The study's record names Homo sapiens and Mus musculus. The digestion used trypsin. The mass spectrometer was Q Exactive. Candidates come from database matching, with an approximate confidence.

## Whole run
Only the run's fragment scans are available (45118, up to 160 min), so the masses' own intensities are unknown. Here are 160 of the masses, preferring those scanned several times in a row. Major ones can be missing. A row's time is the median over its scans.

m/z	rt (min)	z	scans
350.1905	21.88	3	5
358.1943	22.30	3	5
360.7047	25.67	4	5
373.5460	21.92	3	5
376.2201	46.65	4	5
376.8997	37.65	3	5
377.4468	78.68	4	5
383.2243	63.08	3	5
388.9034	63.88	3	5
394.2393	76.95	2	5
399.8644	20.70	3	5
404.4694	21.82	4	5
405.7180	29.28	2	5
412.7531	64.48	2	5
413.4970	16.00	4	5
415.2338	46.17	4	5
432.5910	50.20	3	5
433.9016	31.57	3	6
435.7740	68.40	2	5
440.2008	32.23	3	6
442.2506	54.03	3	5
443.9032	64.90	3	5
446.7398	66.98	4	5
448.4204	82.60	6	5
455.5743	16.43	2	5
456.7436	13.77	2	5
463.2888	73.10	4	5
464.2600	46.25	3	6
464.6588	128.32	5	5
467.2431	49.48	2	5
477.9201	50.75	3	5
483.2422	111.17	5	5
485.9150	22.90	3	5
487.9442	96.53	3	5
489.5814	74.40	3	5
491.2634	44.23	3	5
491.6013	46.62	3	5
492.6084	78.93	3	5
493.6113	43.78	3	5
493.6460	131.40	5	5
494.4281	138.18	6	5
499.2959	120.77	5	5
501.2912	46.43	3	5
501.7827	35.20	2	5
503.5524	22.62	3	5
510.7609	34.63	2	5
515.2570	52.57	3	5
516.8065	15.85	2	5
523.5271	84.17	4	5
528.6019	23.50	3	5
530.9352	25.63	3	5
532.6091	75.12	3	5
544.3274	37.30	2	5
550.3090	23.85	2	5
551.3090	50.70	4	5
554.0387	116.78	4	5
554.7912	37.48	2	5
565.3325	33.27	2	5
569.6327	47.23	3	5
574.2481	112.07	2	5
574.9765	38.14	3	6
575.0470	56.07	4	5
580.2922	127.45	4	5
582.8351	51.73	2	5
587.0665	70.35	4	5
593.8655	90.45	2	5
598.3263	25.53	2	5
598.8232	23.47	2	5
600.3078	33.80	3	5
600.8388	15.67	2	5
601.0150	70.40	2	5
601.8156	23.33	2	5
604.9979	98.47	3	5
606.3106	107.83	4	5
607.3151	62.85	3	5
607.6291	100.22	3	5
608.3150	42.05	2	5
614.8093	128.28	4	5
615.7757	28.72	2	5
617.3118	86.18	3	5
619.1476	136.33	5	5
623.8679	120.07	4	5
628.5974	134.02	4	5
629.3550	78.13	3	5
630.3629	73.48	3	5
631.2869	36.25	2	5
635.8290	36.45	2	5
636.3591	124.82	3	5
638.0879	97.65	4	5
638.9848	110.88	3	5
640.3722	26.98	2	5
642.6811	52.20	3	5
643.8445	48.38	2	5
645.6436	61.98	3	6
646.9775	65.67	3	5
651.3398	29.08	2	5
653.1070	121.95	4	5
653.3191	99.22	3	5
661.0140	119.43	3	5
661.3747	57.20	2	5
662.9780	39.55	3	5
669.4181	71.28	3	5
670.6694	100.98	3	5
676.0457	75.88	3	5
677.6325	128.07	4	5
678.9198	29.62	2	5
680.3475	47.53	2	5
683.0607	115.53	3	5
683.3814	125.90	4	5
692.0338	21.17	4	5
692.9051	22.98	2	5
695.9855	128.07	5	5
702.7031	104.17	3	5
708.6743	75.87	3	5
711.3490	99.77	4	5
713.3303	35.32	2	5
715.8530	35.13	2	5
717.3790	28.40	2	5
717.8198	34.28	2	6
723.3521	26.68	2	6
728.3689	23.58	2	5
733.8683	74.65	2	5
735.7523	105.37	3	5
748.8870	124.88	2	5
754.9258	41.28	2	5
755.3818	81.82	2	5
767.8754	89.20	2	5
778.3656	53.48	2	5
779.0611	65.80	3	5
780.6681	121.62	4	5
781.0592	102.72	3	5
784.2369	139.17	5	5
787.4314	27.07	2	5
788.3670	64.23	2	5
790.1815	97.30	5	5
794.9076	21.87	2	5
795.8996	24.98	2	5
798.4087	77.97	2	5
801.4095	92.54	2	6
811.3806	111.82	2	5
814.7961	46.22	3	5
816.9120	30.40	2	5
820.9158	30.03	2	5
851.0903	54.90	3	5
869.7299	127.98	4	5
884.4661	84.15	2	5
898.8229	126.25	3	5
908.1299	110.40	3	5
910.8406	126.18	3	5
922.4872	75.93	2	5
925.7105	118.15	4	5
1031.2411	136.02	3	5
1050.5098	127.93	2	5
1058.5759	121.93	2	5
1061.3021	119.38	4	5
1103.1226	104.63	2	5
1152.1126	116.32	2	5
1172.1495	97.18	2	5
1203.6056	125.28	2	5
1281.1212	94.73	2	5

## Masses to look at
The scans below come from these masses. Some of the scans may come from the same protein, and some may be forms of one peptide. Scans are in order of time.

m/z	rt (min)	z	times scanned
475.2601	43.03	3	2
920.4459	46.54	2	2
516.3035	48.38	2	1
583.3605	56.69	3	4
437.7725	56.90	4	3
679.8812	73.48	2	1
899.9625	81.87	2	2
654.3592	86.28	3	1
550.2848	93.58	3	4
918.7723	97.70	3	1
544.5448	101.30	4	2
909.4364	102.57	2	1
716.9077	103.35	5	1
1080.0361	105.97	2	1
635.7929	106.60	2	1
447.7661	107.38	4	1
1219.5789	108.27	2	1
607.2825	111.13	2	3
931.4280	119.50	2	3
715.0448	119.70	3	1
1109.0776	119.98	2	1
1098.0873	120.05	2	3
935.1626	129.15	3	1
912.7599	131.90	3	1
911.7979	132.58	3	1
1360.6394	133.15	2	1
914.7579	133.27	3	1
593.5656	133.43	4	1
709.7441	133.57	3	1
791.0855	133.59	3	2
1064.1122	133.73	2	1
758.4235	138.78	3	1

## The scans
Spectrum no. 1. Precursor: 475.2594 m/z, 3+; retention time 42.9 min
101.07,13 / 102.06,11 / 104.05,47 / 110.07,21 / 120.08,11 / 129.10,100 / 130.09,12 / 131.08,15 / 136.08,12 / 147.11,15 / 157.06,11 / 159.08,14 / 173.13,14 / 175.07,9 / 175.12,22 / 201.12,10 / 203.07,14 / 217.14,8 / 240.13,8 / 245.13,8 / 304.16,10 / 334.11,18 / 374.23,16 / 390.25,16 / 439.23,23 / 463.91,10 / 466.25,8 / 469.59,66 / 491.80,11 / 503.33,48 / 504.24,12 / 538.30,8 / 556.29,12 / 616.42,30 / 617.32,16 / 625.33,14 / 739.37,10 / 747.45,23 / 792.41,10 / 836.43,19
Fragment annotation: nothing assigned
Likeliest peptide: no peptide assigned

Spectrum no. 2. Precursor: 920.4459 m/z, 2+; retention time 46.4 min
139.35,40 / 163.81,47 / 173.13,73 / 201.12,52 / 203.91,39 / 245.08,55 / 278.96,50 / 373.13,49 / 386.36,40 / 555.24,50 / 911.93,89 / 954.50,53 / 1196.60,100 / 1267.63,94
Fragment annotation:
- y8, 954.50
- y10, 1196.60
- y11, 1267.63
- b2, 201.12
- b5-H2O, 555.24
- a2, 173.13
- parent-NH3(2+), 911.93
Likeliest peptide: SLDEQANQENDALHKK, high, 90%
Protein: GTP-binding protein 10 (GTPBP10, A4D1E9)

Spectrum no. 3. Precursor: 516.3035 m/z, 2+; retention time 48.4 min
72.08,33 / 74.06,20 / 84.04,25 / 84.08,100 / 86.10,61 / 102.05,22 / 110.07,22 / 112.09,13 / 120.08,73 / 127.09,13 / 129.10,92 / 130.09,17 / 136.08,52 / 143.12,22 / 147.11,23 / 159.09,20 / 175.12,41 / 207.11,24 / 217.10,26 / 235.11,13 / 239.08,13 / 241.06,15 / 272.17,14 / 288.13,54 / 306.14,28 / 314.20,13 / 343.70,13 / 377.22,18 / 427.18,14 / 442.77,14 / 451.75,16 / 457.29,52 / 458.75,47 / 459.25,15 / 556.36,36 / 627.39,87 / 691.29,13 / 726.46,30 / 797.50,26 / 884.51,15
Fragment annotation:
- y1, 175.12
- y2, 272.17
- y4, 457.29
- y5, 556.36
- y6, 627.39
- y6(2+), 314.20
- y7, 726.46
- y8, 797.50
- y9, 884.51
- y9(2+), 442.77
- b2, 235.11
- b3, 306.14
- b2-H2O, 217.10
- b3-H2O, 288.13
- a2, 207.11
- imm(V), 72.08
- imm(K-NH3), 84.08
- imm(R-NH3), 112.09
- imm(F), 120.08
Likeliest peptide: FSAVAVGKPR, very high, 99%
Protein: Serine/threonine-protein phosphatase PGAM5, mitochondrial (PGAM5, Q96HS1)

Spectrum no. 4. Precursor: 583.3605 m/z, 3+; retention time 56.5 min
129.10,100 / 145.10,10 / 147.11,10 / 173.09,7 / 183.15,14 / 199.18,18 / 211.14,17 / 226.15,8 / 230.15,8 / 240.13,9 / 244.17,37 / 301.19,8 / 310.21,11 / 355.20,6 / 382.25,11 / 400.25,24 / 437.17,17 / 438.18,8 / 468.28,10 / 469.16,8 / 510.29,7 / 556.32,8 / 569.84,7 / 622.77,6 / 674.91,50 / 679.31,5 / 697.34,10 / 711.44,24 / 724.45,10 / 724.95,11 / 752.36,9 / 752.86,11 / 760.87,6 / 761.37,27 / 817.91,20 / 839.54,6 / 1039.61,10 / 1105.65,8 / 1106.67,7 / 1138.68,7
Fragment annotation:
- y1, 147.11
- y2, 244.17
- y6, 711.44
- y7, 839.54
- y9, 1039.61
- y10, 1138.68
- y10(2+), 569.84
- y12(2+), 674.91
- y13(2+), 724.45
- b2, 173.09
- b3, 301.19
- b4, 400.25
- y1-H2O, 129.10
- y2-H2O, 226.15
- y3-H2O, 355.20
- b4-H2O, 382.25
- a2, 145.10
- int VPL, 310.21
- int EKPL, 468.28
- int PLVAE, 510.29
- y13(2+)+i, 724.95
Likeliest peptide: ATKVPLVAEKPLKEPK, very high, 99%
Protein: Glycine--tRNA ligase (GARS1, P41250)

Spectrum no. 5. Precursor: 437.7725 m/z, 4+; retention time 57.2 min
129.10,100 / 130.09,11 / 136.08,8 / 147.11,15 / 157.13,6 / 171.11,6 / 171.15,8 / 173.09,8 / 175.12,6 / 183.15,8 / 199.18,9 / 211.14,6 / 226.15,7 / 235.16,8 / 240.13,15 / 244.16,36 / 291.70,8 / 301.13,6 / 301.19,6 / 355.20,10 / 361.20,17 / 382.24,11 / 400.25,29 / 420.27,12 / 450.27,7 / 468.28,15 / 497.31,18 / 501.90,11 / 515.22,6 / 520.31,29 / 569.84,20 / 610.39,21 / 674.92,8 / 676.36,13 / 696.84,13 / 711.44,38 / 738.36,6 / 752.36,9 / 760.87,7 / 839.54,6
The same neutral mass as scan 4, in a different charge state. Recurring here: that scan's b2, b3, b4, y1, y2, y6, y7 and y10(2+).
Fragment annotation:
- y1, 147.11
- y2, 244.16
- y6, 711.44
- y7, 839.54
- y7(2+), 420.27
- y9(2+), 520.31
- y10(2+), 569.84
- y12(3+), 450.27
- b2, 173.09
- b3, 301.19
- b4, 400.25
- b5, 497.31
- b6, 610.39
- y1-H2O, 129.10
- y1-NH3, 130.09
- y2-H2O, 226.15
- y3-H2O, 355.20
- b4-H2O, 382.24
- int VA, 171.11
- int PL-CO, 183.15
- int PL, 211.14
- int EKPL, 468.28
Likeliest peptide: ATKVPLVAEKPLKEPK, very high, 99%
Protein: Glycine--tRNA ligase (GARS1, P41250)

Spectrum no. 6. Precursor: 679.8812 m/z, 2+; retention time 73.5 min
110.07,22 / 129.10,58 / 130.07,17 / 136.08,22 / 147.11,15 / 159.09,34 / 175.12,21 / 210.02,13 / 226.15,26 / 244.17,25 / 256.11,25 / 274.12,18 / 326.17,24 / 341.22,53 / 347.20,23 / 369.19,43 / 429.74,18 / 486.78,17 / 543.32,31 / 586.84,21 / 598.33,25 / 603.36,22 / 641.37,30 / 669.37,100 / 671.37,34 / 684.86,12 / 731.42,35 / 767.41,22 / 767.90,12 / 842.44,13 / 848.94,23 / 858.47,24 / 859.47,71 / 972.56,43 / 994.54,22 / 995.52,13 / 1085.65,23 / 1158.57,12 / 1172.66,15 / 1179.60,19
Fragment annotation:
- y1, 175.12
- y3, 347.20
- y5, 603.36
- y6, 731.42
- y7, 859.47
- y8, 972.56
- y8(2+), 486.78
- y9, 1085.65
- y9(2+), 543.32
- y10, 1172.66
- y10(2+), 586.84
- b2, 274.12
- y7-NH3, 842.44
- b2-H2O, 256.11
- b3-H2O, 369.19
- b8-H2O, 994.54
- b8-NH3, 995.52
- parent-NH3(2+), 671.37
- imm(W), 159.09
Likeliest peptide: WSLLQQQKTAR, very high, 99%
Protein: Keratin, type II cytoskeletal 8 (KRT8, P05787) (or a close relative)

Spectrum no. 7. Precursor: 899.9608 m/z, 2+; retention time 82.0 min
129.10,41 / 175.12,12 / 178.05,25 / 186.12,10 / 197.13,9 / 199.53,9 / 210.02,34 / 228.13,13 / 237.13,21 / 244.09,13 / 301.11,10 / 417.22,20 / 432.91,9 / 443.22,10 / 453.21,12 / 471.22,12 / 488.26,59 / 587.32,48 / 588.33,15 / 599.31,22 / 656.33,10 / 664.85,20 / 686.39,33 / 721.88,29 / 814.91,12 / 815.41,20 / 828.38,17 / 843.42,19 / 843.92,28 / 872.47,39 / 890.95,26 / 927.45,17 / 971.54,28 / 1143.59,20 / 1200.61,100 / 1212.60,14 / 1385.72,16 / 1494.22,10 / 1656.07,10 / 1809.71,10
Fragment annotation:
- y1, 175.12
- y3, 417.22
- y4, 488.26
- y5, 587.32
- y6, 686.39
- y7, 872.47
- y8, 971.54
- y10, 1143.59
- y11, 1200.61
- y12(2+), 664.85
- y13, 1385.72
- y14(2+), 721.88
- y16(2+), 814.91
- y17(2+), 843.42
- b3, 228.13
- b6, 471.22
- b7, 599.31
- b8, 656.33
- b10, 828.38
- b11, 927.45
- b13, 1212.60
- b6-H2O, 453.21
- a6, 443.22
- parent-H2O(2+), 890.95
- int GK, 186.12
- int GGE, 244.09
- int GGEG, 301.11
- y16(2+)+i, 815.41
- y17(2+)+i, 843.92
Likeliest peptide: LGGEGGKGGDVWVVAQNR, very high, 99%
Protein: GTP-binding protein 10 (GTPBP10, A4D1E9)

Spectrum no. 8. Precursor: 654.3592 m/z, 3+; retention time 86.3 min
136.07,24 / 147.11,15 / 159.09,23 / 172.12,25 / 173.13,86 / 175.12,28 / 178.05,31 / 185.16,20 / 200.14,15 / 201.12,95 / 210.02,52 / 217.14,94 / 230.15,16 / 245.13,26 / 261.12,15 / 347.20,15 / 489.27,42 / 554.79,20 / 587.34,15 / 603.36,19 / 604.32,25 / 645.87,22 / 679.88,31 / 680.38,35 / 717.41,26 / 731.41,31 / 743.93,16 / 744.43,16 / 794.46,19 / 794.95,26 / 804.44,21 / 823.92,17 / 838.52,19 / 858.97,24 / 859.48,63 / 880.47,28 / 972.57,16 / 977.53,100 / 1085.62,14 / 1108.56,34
Compared with scan 6, the neutral mass is about 602.31 Da heavier. Shared peaks include scan 6's y1, y3, y5, y6, y7 and y8.
Fragment annotation:
- y1, 175.12
- y3, 347.20
- y5, 603.36
- y6, 731.41
- y7, 859.48
- y8, 972.57
- y11(2+), 679.88
- y12(2+), 743.93
- y13(2+), 794.46
- y14(2+), 858.97
- b2, 245.13
- a2, 217.14
- imm(W), 159.09
- y11(2+)+i, 680.38
- y12(2+)+i, 744.43
- y13(2+)+i, 794.95
Likeliest peptide: MLETKWSLLQQQKTAR, very high, 99%
Protein: Keratin, type II cytoskeletal 8 (KRT8, P05787) (or a close relative)

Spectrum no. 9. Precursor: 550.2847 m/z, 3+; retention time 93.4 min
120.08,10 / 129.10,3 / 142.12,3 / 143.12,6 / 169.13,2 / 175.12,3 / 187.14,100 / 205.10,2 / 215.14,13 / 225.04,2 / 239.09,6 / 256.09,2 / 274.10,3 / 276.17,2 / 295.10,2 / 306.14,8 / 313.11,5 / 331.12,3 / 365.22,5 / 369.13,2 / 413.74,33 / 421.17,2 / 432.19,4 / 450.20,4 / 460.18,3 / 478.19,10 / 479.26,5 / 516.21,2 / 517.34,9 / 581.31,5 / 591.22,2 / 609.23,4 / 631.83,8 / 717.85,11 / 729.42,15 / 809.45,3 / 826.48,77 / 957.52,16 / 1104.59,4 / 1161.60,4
Fragment annotation:
- y1, 175.12
- y2, 276.17
- y4, 517.34
- y6, 729.42
- y6(2+), 365.22
- y7, 826.48
- y7(2+), 413.74
- y8, 957.52
- y8(2+), 479.26
- y9, 1104.59
- y10, 1161.60
- y10(2+), 581.31
- y11(2+), 631.83
- y13(2+), 717.85
- b2, 215.14
- y7-NH3, 809.45
- a2, 187.14
- int GF, 205.10
- int GDT-H2O, 256.09
- int GDT, 274.10
- int TGF, 306.14
- int GDTG, 331.12
- int DTGF, 421.17
- imm(F), 120.08
Likeliest peptide: TLGDTGFMPPDKITR, very high, 99%
Protein: Serine/threonine-protein phosphatase PGAM5, mitochondrial (PGAM5, Q96HS1)

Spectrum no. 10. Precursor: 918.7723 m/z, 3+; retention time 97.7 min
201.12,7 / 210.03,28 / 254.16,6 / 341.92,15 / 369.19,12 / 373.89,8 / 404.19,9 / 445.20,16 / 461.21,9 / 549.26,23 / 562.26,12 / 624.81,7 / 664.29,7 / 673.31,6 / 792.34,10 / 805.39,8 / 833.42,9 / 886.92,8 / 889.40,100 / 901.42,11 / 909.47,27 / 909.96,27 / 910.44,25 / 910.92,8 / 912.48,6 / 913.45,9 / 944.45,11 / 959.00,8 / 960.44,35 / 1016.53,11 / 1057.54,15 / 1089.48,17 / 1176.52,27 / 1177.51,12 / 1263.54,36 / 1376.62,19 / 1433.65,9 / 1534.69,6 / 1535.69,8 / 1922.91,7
Fragment annotation:
- y5, 549.26
- y6, 664.29
- y7, 792.34
- y8, 889.40
- y8(2+), 445.20
- y9, 960.44
- y10, 1089.48
- y11, 1176.52
- y12, 1263.54
- y13, 1376.62
- y15, 1534.69
- b6, 673.31
- b9, 944.45
- b10, 1057.54
- b16(2+), 833.42
- int LS, 201.12
- y15+i, 1535.69
Likeliest peptide: MGKNNQSALLYGTLSSEAPQDGESTR, very high, 99%
Protein: Complex I intermediate-associated protein 30, mitochondrial (NDUFAF1, Q9Y375)

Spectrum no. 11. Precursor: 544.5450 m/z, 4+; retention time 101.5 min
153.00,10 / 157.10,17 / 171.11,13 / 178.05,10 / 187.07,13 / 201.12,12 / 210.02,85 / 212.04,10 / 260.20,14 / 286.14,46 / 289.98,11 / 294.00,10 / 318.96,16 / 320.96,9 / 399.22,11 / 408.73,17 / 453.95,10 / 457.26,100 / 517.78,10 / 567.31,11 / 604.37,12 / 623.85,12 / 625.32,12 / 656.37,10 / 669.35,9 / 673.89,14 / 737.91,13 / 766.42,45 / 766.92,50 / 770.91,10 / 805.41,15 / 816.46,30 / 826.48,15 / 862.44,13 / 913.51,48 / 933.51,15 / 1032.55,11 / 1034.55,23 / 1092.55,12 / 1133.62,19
Fragment annotation:
- y5, 604.37
- y7, 816.46
- y7(2+), 408.73
- y8, 913.51
- y8(2+), 457.26
- b2, 171.11
- b8, 826.48
- int LGD, 286.14
Likeliest peptide: VALRTLGDTGFMPPDKITRS, high, 90%
Protein: Serine/threonine-protein phosphatase PGAM5, mitochondrial (PGAM5, Q96HS1)

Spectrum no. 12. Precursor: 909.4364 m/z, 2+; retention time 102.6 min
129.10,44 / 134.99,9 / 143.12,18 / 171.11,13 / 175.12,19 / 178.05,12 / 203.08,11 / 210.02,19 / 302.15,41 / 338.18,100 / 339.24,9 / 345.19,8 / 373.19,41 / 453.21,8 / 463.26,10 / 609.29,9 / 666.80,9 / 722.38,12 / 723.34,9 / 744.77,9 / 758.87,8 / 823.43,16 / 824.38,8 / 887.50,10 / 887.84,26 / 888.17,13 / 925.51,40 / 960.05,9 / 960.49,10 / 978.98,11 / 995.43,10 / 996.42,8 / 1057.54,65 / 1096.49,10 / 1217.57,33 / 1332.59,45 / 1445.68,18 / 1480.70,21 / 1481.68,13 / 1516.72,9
Fragment annotation:
- y1, 175.12
- y2, 338.18
- y3, 453.21
- y6, 722.38
- y7, 823.43
- y8, 960.49
- y9, 1057.54
- y10, 1217.57
- y10(2+), 609.29
- y11, 1332.59
- y11(2+), 666.80
- y12, 1445.68
- y12(2+), 723.34
- y13, 1516.72
- y13(2+), 758.87
- y14(2+), 824.38
- b2, 171.11
- b3, 302.15
- b4, 373.19
- b9, 995.43
- b10, 1096.49
- b14, 1480.70
- a2, 143.12
- a4, 345.19
- int MA, 203.08
Likeliest peptide: GLMAIDC[Carbamidomethyl]PHTGIVDYR, very high, 99%
Protein: L-2-hydroxyglutarate dehydrogenase, mitochondrial (L2HGDH, Q9H9P8)

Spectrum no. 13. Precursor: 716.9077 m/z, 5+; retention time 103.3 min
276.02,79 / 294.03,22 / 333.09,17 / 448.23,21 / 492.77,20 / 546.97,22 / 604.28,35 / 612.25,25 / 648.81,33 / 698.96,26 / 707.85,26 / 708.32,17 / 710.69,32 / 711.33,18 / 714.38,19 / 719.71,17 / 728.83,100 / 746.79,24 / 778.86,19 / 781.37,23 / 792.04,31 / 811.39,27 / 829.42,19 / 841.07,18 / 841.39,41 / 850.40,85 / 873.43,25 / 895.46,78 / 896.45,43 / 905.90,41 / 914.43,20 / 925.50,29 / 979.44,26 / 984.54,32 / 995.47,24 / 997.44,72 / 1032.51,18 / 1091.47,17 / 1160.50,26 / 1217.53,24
Fragment annotation:
- y8, 895.46
- y8(2+), 448.23
- y9, 1032.51
- y11(2+), 648.81
- y12(2+), 728.83
- y15(2+), 850.40
- y16(2+), 914.43
- b7, 781.37
- b9, 997.44
- b10, 1160.50
- b11, 1217.53
- b13(2+), 746.79
- y15-H2O(2+), 841.39
- y16-NH3(2+), 905.90
- b9-H2O, 979.44
- int GC[Carbamidomethyl]D, 333.09
Likeliest peptide: ADSGRFFTDYGC[Carbamidomethyl]DMEQGSVC[Carbamidomethyl]TYHPGAVHC[Carbamidomethyl]VR selected as M+1, high, 90%
Protein: Sushi domain-containing protein 2 (SUSD2, Q9UGT4)

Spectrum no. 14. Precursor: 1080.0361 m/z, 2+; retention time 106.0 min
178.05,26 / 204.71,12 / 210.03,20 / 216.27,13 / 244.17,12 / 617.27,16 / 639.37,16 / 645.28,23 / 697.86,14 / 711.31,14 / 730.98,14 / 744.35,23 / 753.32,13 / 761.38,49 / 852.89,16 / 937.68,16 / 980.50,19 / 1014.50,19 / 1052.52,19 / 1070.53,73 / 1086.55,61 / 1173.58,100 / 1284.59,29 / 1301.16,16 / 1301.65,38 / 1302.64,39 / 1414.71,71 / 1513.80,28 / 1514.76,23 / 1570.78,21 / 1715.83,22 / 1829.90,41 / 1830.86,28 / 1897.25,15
Fragment annotation:
- y7, 761.38
- y10, 1086.55
- y11, 1173.58
- y12, 1301.65
- y13, 1414.71
- y14, 1513.80
- y16, 1715.83
- y17, 1829.90
- b6, 645.28
- b7, 744.35
- y12-NH3, 1284.59
- parent-H2O(2+), 1070.53
- y12+i, 1302.64
Likeliest peptide: EAKNSDVLQSPLDSAARDEL selected as M+1, high, 90%
Protein: Procollagen galactosyltransferase 1 (COLGALT1, Q8NBJ5)

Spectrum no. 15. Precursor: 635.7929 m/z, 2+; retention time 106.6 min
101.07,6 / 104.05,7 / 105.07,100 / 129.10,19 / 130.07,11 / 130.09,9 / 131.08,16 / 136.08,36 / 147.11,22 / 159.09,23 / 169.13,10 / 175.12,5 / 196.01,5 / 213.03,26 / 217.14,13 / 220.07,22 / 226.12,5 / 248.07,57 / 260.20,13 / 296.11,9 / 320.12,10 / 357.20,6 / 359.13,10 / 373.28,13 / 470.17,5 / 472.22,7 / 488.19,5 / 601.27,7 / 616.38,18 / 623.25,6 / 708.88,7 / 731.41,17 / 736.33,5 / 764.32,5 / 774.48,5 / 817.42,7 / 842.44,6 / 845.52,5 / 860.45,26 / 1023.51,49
Fragment annotation:
- y1, 147.11
- y2, 260.20
- y3, 373.28
- y5, 616.38
- y6, 731.41
- y7, 860.45
- y8, 1023.51
- b2, 248.07
- y1-H2O, 129.10
- y1-NH3, 130.09
- y7-H2O, 842.44
- a2, 220.07
- int DGW, 359.13
- int DGWL, 472.22
- imm(Y), 136.08
- imm(W), 159.09
Likeliest peptide: SC[Carbamidomethyl]YEDGWLIK, very high, 99%
Protein: Glycine cleavage system H protein, mitochondrial (GCSH, P23434)

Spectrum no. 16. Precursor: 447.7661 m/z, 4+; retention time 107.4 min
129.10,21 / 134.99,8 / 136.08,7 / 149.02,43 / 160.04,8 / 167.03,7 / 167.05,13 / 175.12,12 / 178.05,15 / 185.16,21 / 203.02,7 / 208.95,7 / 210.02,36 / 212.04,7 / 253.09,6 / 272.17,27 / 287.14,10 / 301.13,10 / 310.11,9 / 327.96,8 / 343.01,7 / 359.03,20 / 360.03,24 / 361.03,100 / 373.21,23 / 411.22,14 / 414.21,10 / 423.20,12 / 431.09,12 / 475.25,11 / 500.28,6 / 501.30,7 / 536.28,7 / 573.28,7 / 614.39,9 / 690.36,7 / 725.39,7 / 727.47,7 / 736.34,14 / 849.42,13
Fragment annotation:
- y3, 373.21
- y4, 501.30
- y5, 614.39
- y6, 727.47
- y1-H2O, 129.10
- a2, 185.16
- imm(Y), 136.08
Likeliest peptide: IVPFRGDYLLLKPEK, high, 90%
Protein: L-2-hydroxyglutarate dehydrogenase, mitochondrial (L2HGDH, Q9H9P8)
Another precursor seems to contribute: DHGLLIYHIPQVEPR (4+), giving y1 175.12, b2 253.09, y2 272.17, b3 310.11, b4 423.20, y4 500.28, b5 536.28, y6 725.39

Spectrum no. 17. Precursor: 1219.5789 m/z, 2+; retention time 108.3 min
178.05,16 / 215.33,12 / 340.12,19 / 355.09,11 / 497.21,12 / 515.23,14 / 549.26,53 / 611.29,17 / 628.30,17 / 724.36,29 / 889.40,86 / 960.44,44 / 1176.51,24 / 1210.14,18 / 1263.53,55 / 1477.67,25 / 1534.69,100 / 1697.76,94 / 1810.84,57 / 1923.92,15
Against scan 10, this peptide measures about 316.15 Da lighter. Shared peaks include scan 10's y5, y8, y9, y11, y12 and y15. Moved by the same mass: that scan's b9 to 628.30 (b6 here).
Fragment annotation:
- y5, 549.26
- y8, 889.40
- y9, 960.44
- y11, 1176.51
- y12, 1263.53
- y14, 1477.67
- y15, 1534.69
- y16, 1697.76
- y17, 1810.84
- y18, 1923.92
- b6, 628.30
- b3-NH3, 340.12
- b5-H2O, 497.21
- b7-NH3, 724.36
Likeliest peptide: NNQSALLYGTLSSEAPQDGESTR, high, 90%
Protein: Complex I intermediate-associated protein 30, mitochondrial (NDUFAF1, Q9Y375)

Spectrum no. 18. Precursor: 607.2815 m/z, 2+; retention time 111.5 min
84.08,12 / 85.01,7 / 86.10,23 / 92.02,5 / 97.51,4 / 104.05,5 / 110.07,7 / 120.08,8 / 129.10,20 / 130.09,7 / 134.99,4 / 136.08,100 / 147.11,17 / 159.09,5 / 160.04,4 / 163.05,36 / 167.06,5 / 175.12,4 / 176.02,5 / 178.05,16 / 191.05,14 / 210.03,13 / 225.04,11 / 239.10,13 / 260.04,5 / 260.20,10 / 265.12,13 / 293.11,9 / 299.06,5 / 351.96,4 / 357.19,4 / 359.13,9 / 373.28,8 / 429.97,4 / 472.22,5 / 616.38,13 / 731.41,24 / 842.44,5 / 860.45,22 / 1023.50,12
Relative to scan 15, the neutral mass is about 57.02 Da lighter. Recurring here: scan 15's y1, y2, y3, y5, y6 and y7. Moved by the same mass: scan 15's b2 to 191.05.
Fragment annotation:
- y1, 147.11
- y2, 260.20
- y3, 373.28
- y5, 616.38
- y6, 731.41
- y7, 860.45
- b2, 191.05
- y1-H2O, 129.10
- y1-NH3, 130.09
- y7-H2O, 842.44
- a2, 163.05
- int YE-CO, 265.12
- int YE, 293.11
- int GWL, 357.19
- int DGW, 359.13
- int DGWL, 472.22
- imm(K-NH3), 84.08
- imm(L/I), 86.10
- imm(Y), 136.08
- imm(W), 159.09
Likeliest peptide: SCYEDGWLIK, very high, 99%
Protein: Glycine cleavage system H protein, mitochondrial (GCSH, P23434)

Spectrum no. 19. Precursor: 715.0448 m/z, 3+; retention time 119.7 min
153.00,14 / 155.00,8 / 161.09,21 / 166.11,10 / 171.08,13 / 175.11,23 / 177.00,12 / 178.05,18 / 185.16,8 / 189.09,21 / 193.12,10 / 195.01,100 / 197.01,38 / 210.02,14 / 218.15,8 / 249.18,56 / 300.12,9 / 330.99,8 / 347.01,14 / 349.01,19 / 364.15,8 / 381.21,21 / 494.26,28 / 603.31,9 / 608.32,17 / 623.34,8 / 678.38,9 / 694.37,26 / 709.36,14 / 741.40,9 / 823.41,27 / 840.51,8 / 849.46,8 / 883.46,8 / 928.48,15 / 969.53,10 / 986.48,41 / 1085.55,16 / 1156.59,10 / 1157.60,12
Fragment annotation:
- y2, 218.15
- y3, 381.21
- y5, 623.34
- y6, 694.37
- y7, 823.41
- y8, 986.48
- y9, 1085.55
- b2, 189.09
- b2-H2O, 171.08
- b3-H2O, 300.12
- a2, 161.09
- parent-NH3(3+), 709.36
- int YEA, 364.15
Likeliest peptide: TSEEEKKLLVYEALEYAK, high, 90%
Protein: Regulator of microtubule dynamics protein 1 (RMDN1, Q96DB5)

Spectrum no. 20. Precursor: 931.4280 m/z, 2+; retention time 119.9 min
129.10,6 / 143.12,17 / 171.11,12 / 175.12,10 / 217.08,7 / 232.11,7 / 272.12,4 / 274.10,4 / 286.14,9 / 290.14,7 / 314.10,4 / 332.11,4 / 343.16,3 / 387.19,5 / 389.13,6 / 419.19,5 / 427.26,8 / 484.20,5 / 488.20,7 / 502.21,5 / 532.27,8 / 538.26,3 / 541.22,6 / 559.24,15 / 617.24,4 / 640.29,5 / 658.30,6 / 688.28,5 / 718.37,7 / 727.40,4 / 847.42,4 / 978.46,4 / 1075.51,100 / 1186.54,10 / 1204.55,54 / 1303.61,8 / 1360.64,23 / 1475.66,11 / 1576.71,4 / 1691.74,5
Fragment annotation:
- y1, 175.12
- y2, 290.14
- y3, 419.19
- y4, 532.27
- y6, 718.37
- y7, 847.42
- y8, 978.46
- y9, 1075.51
- y9(2+), 538.26
- y10, 1204.55
- y11, 1303.61
- y12, 1360.64
- y13, 1475.66
- y14, 1576.71
- y15, 1691.74
- b2, 171.11
- b3, 286.14
- b4, 387.19
- b5, 502.21
- b6, 559.24
- b7, 658.30
- y10-H2O, 1186.54
- b5-H2O, 484.20
- b6-H2O, 541.22
- b7-H2O, 640.29
- a2, 143.12
- int DT, 217.08
- int DGV, 272.12
- int TDG, 274.10
- int DTD-H2O, 314.10
- int DTD, 332.11
- int DTDG, 389.13
Likeliest peptide: AVDTDGVEPMESVLEDR, very high, 99%
Protein: Glutamyl-tRNA(Gln) amidotransferase subunit C, mitochondrial (GATC, O43716)

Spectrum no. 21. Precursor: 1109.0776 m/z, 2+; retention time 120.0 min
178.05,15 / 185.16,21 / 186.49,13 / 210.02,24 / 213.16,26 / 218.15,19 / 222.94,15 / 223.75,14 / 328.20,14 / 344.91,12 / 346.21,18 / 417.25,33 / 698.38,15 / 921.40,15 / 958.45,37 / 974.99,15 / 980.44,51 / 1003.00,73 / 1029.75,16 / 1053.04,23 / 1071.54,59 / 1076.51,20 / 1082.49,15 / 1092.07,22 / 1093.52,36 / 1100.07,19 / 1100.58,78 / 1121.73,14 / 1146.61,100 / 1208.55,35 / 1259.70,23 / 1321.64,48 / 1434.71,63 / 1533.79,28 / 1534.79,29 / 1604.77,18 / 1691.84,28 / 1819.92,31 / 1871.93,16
Fragment annotation:
- y2, 218.15
- y3, 346.21
- y4, 417.25
- y10, 958.45
- y11, 1071.54
- y12, 1208.55
- y13, 1321.64
- y14, 1434.71
- y15, 1533.79
- y17, 1691.84
- y19, 1819.92
- y21(2+), 1003.00
- b2, 213.16
- b12, 1146.61
- b13, 1259.70
- b20, 1871.93
- y3-H2O, 328.20
- a2, 185.16
- parent-H2O(2+), 1100.07
- parent-NH3(2+), 1100.58
- y15+i, 1534.79
Likeliest peptide: LVGQGASAVLLDLPNSGGEAQAK + a sodium ion in place of a proton (+21.982 Da) (site open), high, 90%
Protein: 3-hydroxyacyl-CoA dehydrogenase type-2 (HSD17B10, Q99714)

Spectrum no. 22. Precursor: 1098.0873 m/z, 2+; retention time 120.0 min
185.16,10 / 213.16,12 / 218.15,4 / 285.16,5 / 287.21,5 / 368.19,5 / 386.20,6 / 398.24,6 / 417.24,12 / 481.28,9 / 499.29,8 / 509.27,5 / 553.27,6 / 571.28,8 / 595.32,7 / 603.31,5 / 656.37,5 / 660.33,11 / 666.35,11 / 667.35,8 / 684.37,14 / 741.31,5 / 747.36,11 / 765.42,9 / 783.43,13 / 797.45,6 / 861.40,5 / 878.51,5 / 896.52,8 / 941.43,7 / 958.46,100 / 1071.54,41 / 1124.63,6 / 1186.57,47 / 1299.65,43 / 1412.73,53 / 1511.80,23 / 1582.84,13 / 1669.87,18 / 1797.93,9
Compared with scan 21, the neutral mass is about 21.98 Da lighter. Recurring here: scan 21's b2, y2, y4, y10 and y11. Shifted by that mass: that scan's b12 to 1124.63, y12 to 1186.57, y13 to 1299.65, y14 to 1412.73, y15 to 1511.80.
Fragment annotation:
- y2, 218.15
- y4, 417.24
- y6, 603.31
- y7, 660.33
- y8, 747.36
- y9, 861.40
- y10, 958.46
- y11, 1071.54
- y12, 1186.57
- y13, 1299.65
- y14, 1412.73
- y15, 1511.80
- y16, 1582.84
- y17, 1669.87
- y19, 1797.93
- b2, 213.16
- b4, 398.24
- b8, 684.37
- b9, 783.43
- b10, 896.52
- b12, 1124.63
- y10-NH3, 941.43
- b6-NH3, 509.27
- b7-H2O, 595.32
- b8-H2O, 666.35
- b8-NH3, 667.35
- b9-H2O, 765.42
- b10-H2O, 878.51
- a2, 185.16
- a8, 656.37
- int VGQ, 285.16
Likeliest peptide: LVGQGASAVLLDLPNSGGEAQAK, very high, 99%
Protein: 3-hydroxyacyl-CoA dehydrogenase type-2 (HSD17B10, Q99714)

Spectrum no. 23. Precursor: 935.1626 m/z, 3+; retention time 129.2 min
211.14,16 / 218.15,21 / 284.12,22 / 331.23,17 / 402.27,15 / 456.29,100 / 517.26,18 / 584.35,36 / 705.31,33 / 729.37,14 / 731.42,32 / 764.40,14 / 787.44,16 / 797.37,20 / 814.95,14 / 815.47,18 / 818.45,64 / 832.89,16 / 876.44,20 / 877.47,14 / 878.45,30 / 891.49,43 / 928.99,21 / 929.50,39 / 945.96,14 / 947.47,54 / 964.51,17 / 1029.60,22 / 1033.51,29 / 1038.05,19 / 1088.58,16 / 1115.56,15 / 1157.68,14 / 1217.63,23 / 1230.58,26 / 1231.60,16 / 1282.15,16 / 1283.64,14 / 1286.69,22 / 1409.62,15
Fragment annotation:
- y2, 218.15
- y3, 331.23
- y4, 402.27
- y10, 1029.60
- y11, 1157.68
- y15(2+), 787.44
- y18(2+), 928.99
- y19(2+), 964.51
- y20(2+), 1038.05
- b7, 729.37
- b8, 876.44
- b9, 947.47
- b11, 1115.56
- b12, 1230.58
- int PAD, 284.12
- y18(2+)+i, 929.50
Likeliest peptide: KLGNNCVFAPADVTSEKDVQTALALAK, high, 90%
Protein: 3-hydroxyacyl-CoA dehydrogenase type-2 (HSD17B10, Q99714)

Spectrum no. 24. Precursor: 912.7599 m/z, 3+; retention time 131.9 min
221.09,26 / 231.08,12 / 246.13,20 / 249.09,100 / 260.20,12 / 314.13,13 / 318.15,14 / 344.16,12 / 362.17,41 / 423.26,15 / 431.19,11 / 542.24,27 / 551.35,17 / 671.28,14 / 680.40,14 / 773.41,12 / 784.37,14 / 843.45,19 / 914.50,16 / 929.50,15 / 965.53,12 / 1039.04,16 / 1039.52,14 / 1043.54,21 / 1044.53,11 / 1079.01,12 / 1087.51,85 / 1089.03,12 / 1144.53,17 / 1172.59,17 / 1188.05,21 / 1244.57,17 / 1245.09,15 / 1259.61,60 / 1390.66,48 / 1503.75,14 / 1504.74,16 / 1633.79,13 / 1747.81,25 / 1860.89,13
Fragment annotation:
- y2, 260.20
- y3, 423.26
- y4, 551.35
- y5, 680.40
- y6, 843.45
- y7, 914.50
- y8, 1043.54
- y9, 1172.59
- y10, 1259.61
- y11, 1390.66
- y12, 1503.75
- y14, 1747.81
- y15, 1860.89
- y18(2+), 1087.51
- y19(2+), 1144.53
- y20(2+), 1188.05
- b2, 249.09
- b3, 362.17
- b2-H2O, 231.08
- b3-H2O, 344.16
- b4-H2O, 431.19
- a2, 221.09
- int PSE, 314.13
- int PSELD, 542.24
- int PSELDE, 671.28
- y12+i, 1504.74
Likeliest peptide: M[Oxidation]TLSNPSELDELMSEEAYEKYIK, very high, 99%
Protein: Glycine cleavage system H protein, mitochondrial (GCSH, P23434)

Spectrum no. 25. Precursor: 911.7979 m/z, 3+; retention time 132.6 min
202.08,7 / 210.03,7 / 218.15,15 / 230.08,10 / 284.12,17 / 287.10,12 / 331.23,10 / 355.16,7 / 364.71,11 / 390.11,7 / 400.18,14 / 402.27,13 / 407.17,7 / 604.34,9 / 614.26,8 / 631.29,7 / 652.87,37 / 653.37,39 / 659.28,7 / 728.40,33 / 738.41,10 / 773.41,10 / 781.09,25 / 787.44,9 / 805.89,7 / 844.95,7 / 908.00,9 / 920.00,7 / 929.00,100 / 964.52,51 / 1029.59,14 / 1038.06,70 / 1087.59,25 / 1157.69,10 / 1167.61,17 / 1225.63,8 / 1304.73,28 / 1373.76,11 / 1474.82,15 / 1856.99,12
Against scan 23, this peptide measures about 70.09 Da lighter. Shared peaks include that scan's y3, y4, y10, y11, y15(2+), y18(2+), y19(2+) and y20(2+). Moved by the same mass: that scan's b7 to 659.28 (b6 here).
Fragment annotation:
- y2, 218.15
- y3, 331.23
- y4, 402.27
- y10, 1029.59
- y11, 1157.69
- y13, 1373.76
- y14, 1474.82
- y15(2+), 787.44
- y16(2+), 844.95
- y18, 1856.99
- y18(2+), 929.00
- y19(2+), 964.52
- y20(2+), 1038.06
- y21(2+), 1087.59
- y22(2+), 1167.61
- b4, 400.18
- b6, 659.28
- y18-H2O(2+), 920.00
- a6, 631.29
- int NN[Deamidated]-CO, 202.08
- int NN[Deamidated], 230.08
- int PAD, 284.12
- int GNN[Deamidated], 287.10
- int APAD, 355.16
- int NN[Deamidated]C[Carbamidomethyl], 390.11
- int C[Carbamidomethyl]VF, 407.17
Likeliest peptide: LGNN[Deamidated]C[Carbamidomethyl]VFAPADVTSEKDVQTALALAK, low, 60%; LGN[Deamidated]NC[Carbamidomethyl]VFAPADVTSEKDVQTALALAK, very low, 35%
These differ only in where the modification sits.
Protein: 3-hydroxyacyl-CoA dehydrogenase type-2 (HSD17B10, Q99714)

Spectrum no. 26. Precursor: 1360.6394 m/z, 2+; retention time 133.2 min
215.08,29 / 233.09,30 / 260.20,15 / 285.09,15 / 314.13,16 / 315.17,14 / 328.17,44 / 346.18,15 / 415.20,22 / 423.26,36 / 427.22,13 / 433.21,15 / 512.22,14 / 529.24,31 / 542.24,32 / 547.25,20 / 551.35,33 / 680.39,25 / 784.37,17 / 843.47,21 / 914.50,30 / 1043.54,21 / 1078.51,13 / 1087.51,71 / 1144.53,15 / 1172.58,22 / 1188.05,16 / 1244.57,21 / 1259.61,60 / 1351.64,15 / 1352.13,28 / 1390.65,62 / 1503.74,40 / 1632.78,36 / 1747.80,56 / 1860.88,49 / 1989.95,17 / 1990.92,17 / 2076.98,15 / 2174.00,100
Against scan 24, this peptide measures about 15.99 Da lighter. Shared peaks include that scan's y10, y11, y12, y14, y15, y18(2+), y19(2+) and y20(2+). Shifted by that mass: that scan's b2 to 233.09, b3 to 346.18.
Fragment annotation:
- y2, 260.20
- y3, 423.26
- y4, 551.35
- y5, 680.39
- y7, 914.50
- y8, 1043.54
- y9, 1172.58
- y10, 1259.61
- y11, 1390.65
- y12, 1503.74
- y13, 1632.78
- y14, 1747.80
- y15, 1860.88
- y16, 1989.95
- y17, 2076.98
- y18, 2174.00
- y18(2+), 1087.51
- y19(2+), 1144.53
- y20(2+), 1188.05
- b2, 233.09
- b3, 346.18
- b4, 433.21
- b5, 547.25
- y18-H2O(2+), 1078.51
- b2-H2O, 215.08
- b3-H2O, 328.17
- b4-H2O, 415.20
- b5-H2O, 529.24
- parent-H2O(2+), 1351.64
- parent-NH3(2+), 1352.13
- int PSE, 314.13
- int LSN, 315.17
- int PSEL, 427.22
- int PSELD, 542.24
Likeliest peptide: MTLSNPSELDELMSEEAYEKYIK, very high, 99%
Protein: Glycine cleavage system H protein, mitochondrial (GCSH, P23434)

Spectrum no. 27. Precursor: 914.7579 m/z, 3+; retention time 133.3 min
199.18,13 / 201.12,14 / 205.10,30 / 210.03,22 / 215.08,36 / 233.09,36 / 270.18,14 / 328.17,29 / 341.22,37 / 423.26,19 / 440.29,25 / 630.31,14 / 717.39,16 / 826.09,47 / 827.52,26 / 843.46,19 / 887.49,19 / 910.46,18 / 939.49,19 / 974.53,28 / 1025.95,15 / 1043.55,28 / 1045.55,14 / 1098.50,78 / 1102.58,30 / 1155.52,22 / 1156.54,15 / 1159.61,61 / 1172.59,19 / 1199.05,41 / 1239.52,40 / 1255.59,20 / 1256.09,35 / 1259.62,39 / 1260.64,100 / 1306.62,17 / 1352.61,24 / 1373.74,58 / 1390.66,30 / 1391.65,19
Compared with scan 26, the neutral mass is about 21.99 Da heavier. The peaks in common include that scan's b2, y3, y8, y9, y10 and y11. Shifted by that mass, divided by the ion's charge: scan 26's y18(2+) to 1098.50, y19(2+) to 1155.52, y20(2+) to 1199.05.
Fragment annotation:
- y3, 423.26
- y6, 843.46
- y8, 1043.55
- y9, 1172.59
- y10, 1259.62
- y10(2+), 630.31
- y11, 1390.66
- y18(2+), 1098.50
- y19(2+), 1155.52
- y20(2+), 1199.05
- y21(2+), 1255.59
- b2, 233.09
- b11, 1239.52
- b12, 1352.61
- b2-H2O, 215.08
- b3-H2O, 328.17
- a2, 205.10
- int LS, 201.12
- y21(2+)+i, 1256.09
Likeliest peptide: MTLSNPSELDELMSEEAYEKYIK with a sodium ion in place of a proton (+21.982 Da) (unlocalised), high, 90%
Protein: Glycine cleavage system H protein, mitochondrial (GCSH, P23434)

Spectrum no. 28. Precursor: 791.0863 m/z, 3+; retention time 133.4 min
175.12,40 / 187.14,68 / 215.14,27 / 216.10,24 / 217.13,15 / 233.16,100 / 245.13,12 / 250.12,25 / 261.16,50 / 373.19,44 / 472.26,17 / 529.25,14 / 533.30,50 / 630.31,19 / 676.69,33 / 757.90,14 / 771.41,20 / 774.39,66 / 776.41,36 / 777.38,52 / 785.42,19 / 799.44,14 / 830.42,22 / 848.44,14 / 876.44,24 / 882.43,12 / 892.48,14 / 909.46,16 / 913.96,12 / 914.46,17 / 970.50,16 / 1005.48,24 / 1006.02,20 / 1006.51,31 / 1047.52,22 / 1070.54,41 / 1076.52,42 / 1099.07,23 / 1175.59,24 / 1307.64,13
Fragment annotation:
- y1, 175.12
- y14(2+), 799.44
- y18(3+), 676.69
- b2, 215.14
- b14(2+), 771.41
- b16(2+), 892.48
- b18(2+), 1006.02
- b20(2+), 1099.07
- y15-NH3(2+), 848.44
- y16-NH3(2+), 913.96
- y17-NH3(2+), 970.50
- y19-NH3(2+), 1070.54
- a2, 187.14
- parent-NH3(3+), 785.42
- y16-NH3(2+)+i, 914.46
Likeliest peptide: TIEALMDRGAIVRDLENLGER, high, 90%
Protein: Small ribosomal subunit protein bS6m (MRPS6, P82932)

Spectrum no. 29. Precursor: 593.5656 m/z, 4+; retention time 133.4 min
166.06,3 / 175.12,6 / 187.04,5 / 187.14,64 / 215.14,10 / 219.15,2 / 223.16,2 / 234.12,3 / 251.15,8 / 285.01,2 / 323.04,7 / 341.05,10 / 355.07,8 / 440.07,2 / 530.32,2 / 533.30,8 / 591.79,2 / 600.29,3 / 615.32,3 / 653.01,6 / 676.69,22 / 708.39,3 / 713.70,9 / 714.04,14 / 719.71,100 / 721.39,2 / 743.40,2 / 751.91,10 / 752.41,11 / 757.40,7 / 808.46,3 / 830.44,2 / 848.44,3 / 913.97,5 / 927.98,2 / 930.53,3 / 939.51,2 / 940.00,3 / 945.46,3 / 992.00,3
The same neutral mass as scan 28, in a different charge state and at about the same time. Shared peaks include that scan's b2, y1 and y18(3+).
Fragment annotation:
- y1, 175.12
- y7, 830.44
- y8, 945.46
- y13(2+), 721.39
- y14(3+), 533.30
- y16(3+), 615.32
- y17(3+), 653.01
- y18(3+), 676.69
- y19(3+), 719.71
- y20(3+), 757.40
- b2, 215.14
- y15-NH3(2+), 848.44
- y16-NH3(2+), 913.97
- a2, 187.14
Likeliest peptide: TIEALMDRGAIVRDLENLGER, very high, 99%
Protein: Small ribosomal subunit protein bS6m (MRPS6, P82932)

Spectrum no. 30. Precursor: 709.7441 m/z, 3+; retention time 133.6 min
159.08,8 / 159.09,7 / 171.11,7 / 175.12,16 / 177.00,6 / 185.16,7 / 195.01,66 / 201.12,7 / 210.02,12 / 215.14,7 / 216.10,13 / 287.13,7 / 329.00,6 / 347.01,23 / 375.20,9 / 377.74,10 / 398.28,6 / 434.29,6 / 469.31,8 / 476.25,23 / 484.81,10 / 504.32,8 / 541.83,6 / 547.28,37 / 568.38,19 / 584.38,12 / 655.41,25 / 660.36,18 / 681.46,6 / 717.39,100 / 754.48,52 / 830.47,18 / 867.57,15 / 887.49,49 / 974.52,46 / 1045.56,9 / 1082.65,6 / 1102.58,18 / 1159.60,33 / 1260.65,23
Fragment annotation:
- y1, 175.12
- y3, 375.20
- y4, 476.25
- y5, 547.28
- y6, 660.36
- y7, 717.39
- y8, 830.47
- y9, 887.49
- y10, 974.52
- y11, 1045.56
- y12, 1102.58
- y13, 1159.60
- y14, 1260.65
- b6, 584.38
- b7, 655.41
- b8, 754.48
- b8(2+), 377.74
- b9, 867.57
- b9(2+), 434.29
- b10(2+), 484.81
- b12, 1082.65
- b12(2+), 541.83
- y2-NH3, 287.13
- b11-H2O(2+), 504.32
- int TG, 159.08
- int GL, 171.11
- int IT, 215.14
- int TGG, 216.10
- int VKGL, 398.28
Likeliest peptide: SVKGLVAVITGGASGLGLATAER, very high, 99%
Protein: 3-hydroxyacyl-CoA dehydrogenase type-2 (HSD17B10, Q99714)

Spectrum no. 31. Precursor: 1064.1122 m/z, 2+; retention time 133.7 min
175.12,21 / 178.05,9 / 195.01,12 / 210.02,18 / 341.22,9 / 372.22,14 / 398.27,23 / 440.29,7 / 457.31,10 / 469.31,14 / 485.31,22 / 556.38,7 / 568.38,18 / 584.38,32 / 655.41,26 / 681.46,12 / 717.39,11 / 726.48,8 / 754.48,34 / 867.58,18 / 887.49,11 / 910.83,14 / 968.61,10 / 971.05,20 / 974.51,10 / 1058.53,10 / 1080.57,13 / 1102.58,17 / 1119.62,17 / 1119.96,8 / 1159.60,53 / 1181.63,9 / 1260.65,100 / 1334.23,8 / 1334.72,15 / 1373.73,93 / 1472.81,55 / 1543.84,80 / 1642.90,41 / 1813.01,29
Same neutral mass as scan 30, at another charge and at about the same time. Shared peaks include that scan's b8, y1, y7, y9, y10, y12, y13 and y14.
Fragment annotation:
- y1, 175.12
- y7, 717.39
- y9, 887.49
- y10, 974.51
- y12, 1102.58
- y13, 1159.60
- y14, 1260.65
- y15, 1373.73
- y16, 1472.81
- y17, 1543.84
- y18, 1642.90
- y20, 1813.01
- y21(2+), 971.05
- b4, 372.22
- b5, 485.31
- b6, 584.38
- b7, 655.41
- b8, 754.48
- b10, 968.61
- a5, 457.31
- a6, 556.38
- a8, 726.48
- int GLVA, 341.22
- int VKGL, 398.27
Likeliest peptide: SVKGLVAVITGGASGLGLATAER, very high, 99%
Protein: 3-hydroxyacyl-CoA dehydrogenase type-2 (HSD17B10, Q99714)

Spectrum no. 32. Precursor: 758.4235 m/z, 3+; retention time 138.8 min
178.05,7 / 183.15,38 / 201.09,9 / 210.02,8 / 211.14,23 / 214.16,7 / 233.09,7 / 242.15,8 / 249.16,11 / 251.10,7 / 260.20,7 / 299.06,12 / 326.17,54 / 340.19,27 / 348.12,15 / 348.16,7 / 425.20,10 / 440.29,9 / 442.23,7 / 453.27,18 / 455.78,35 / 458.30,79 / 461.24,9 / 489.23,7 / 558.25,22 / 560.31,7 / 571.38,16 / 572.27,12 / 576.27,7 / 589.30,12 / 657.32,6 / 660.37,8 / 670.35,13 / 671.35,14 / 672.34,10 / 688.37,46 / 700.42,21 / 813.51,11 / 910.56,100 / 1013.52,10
Fragment annotation: nothing assigned
Likeliest peptide: none found

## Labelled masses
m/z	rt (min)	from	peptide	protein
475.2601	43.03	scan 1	unknown	-
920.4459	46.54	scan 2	SLDEQANQENDALHKK	GTPBP10
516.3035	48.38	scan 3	FSAVAVGKPR	PGAM5
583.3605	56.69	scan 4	ATKVPLVAEKPLKEPK	GARS1
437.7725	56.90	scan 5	ATKVPLVAEKPLKEPK	GARS1
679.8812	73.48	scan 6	WSLLQQQKTAR	KRT8 (or a close relative)
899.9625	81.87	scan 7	LGGEGGKGGDVWVVAQNR	GTPBP10
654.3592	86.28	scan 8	MLETKWSLLQQQKTAR	KRT8 (or a close relative)
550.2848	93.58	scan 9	TLGDTGFMPPDKITR	PGAM5
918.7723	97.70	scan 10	MGKNNQSALLYGTLSSEAPQDGESTR	NDUFAF1
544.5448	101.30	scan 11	VALRTLGDTGFMPPDKITRS	PGAM5
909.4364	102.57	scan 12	GLMAIDC[Carbamidomethyl]PHTGIVDYR	L2HGDH
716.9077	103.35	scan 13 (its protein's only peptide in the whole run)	ADSGRFFTDYGC[Carbamidomethyl]DMEQGSVC[Carbamidomethyl]TYHPGAVHC[Carbamidomethyl]VR selected as M+1	SUSD2 (rests on one peptide)
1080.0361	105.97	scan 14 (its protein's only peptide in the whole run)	EAKNSDVLQSPLDSAARDEL selected as M+1	COLGALT1 (rests on one peptide)
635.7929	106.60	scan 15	SC[Carbamidomethyl]YEDGWLIK	GCSH
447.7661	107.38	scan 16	IVPFRGDYLLLKPEK	L2HGDH
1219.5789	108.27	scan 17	NNQSALLYGTLSSEAPQDGESTR	NDUFAF1
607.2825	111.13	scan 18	SCYEDGWLIK	GCSH
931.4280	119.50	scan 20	AVDTDGVEPMESVLEDR	GATC
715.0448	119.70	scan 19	TSEEEKKLLVYEALEYAK	RMDN1
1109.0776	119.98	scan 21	LVGQGASAVLLDLPNSGGEAQAK plus a sodium ion in place of a proton (+21.982 Da), site not determined	HSD17B10
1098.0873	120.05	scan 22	LVGQGASAVLLDLPNSGGEAQAK	HSD17B10
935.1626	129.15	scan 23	KLGNNCVFAPADVTSEKDVQTALALAK	HSD17B10
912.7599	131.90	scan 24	M[Oxidation]TLSNPSELDELMSEEAYEKYIK	GCSH
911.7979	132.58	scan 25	LGNN[Deamidated]C[Carbamidomethyl]VFAPADVTSEKDVQTALALAK (site uncertain)	HSD17B10
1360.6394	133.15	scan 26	MTLSNPSELDELMSEEAYEKYIK	GCSH
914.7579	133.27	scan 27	MTLSNPSELDELMSEEAYEKYIK with a sodium ion in place of a proton (+21.982 Da); the site is not settled	GCSH
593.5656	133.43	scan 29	TIEALMDRGAIVRDLENLGER	MRPS6
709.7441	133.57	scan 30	SVKGLVAVITGGASGLGLATAER	HSD17B10
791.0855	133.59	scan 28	TIEALMDRGAIVRDLENLGER	MRPS6
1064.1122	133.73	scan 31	SVKGLVAVITGGASGLGLATAER	HSD17B10
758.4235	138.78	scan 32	unknown	-

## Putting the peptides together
- Scans 2 and 7: 2 peptides of GTP-binding protein 10 (GTPBP10, A4D1E9). These scans cover residues 35-52 and 342-357 of its 387 residues.
- Scans 3, 9 and 11: 3 peptides of Serine/threonine-protein phosphatase PGAM5, mitochondrial (PGAM5, Q96HS1). These scans cover residues 23-32 and 270-289 of its 289 residues.
- Scans 6 and 8: 2 peptides of Keratin, type II cytoskeletal 8 (KRT8, P05787). These scans cover residues 118-133 of its 483 residues.
- Scans 10 and 17: 2 peptides of Complex I intermediate-associated protein 30, mitochondrial (NDUFAF1, Q9Y375). These scans cover residues 154-179 of its 327 residues.
- Scans 12 and 16: 2 peptides of L-2-hydroxyglutarate dehydrogenase, mitochondrial (L2HGDH, Q9H9P8). These scans cover residues 181-196 and 278-292 of its 463 residues.
- Scans 15, 18, 24, 26 and 27: 2 peptides of Glycine cleavage system H protein, mitochondrial (GCSH, P23434). These scans cover residues 137-169 of its 173 residues.
- Scans 21, 22, 23, 25, 30 and 31: 4 peptides of 3-hydroxyacyl-CoA dehydrogenase type-2 (HSD17B10, Q99714). These scans cover residues 7-79 of its 261 residues.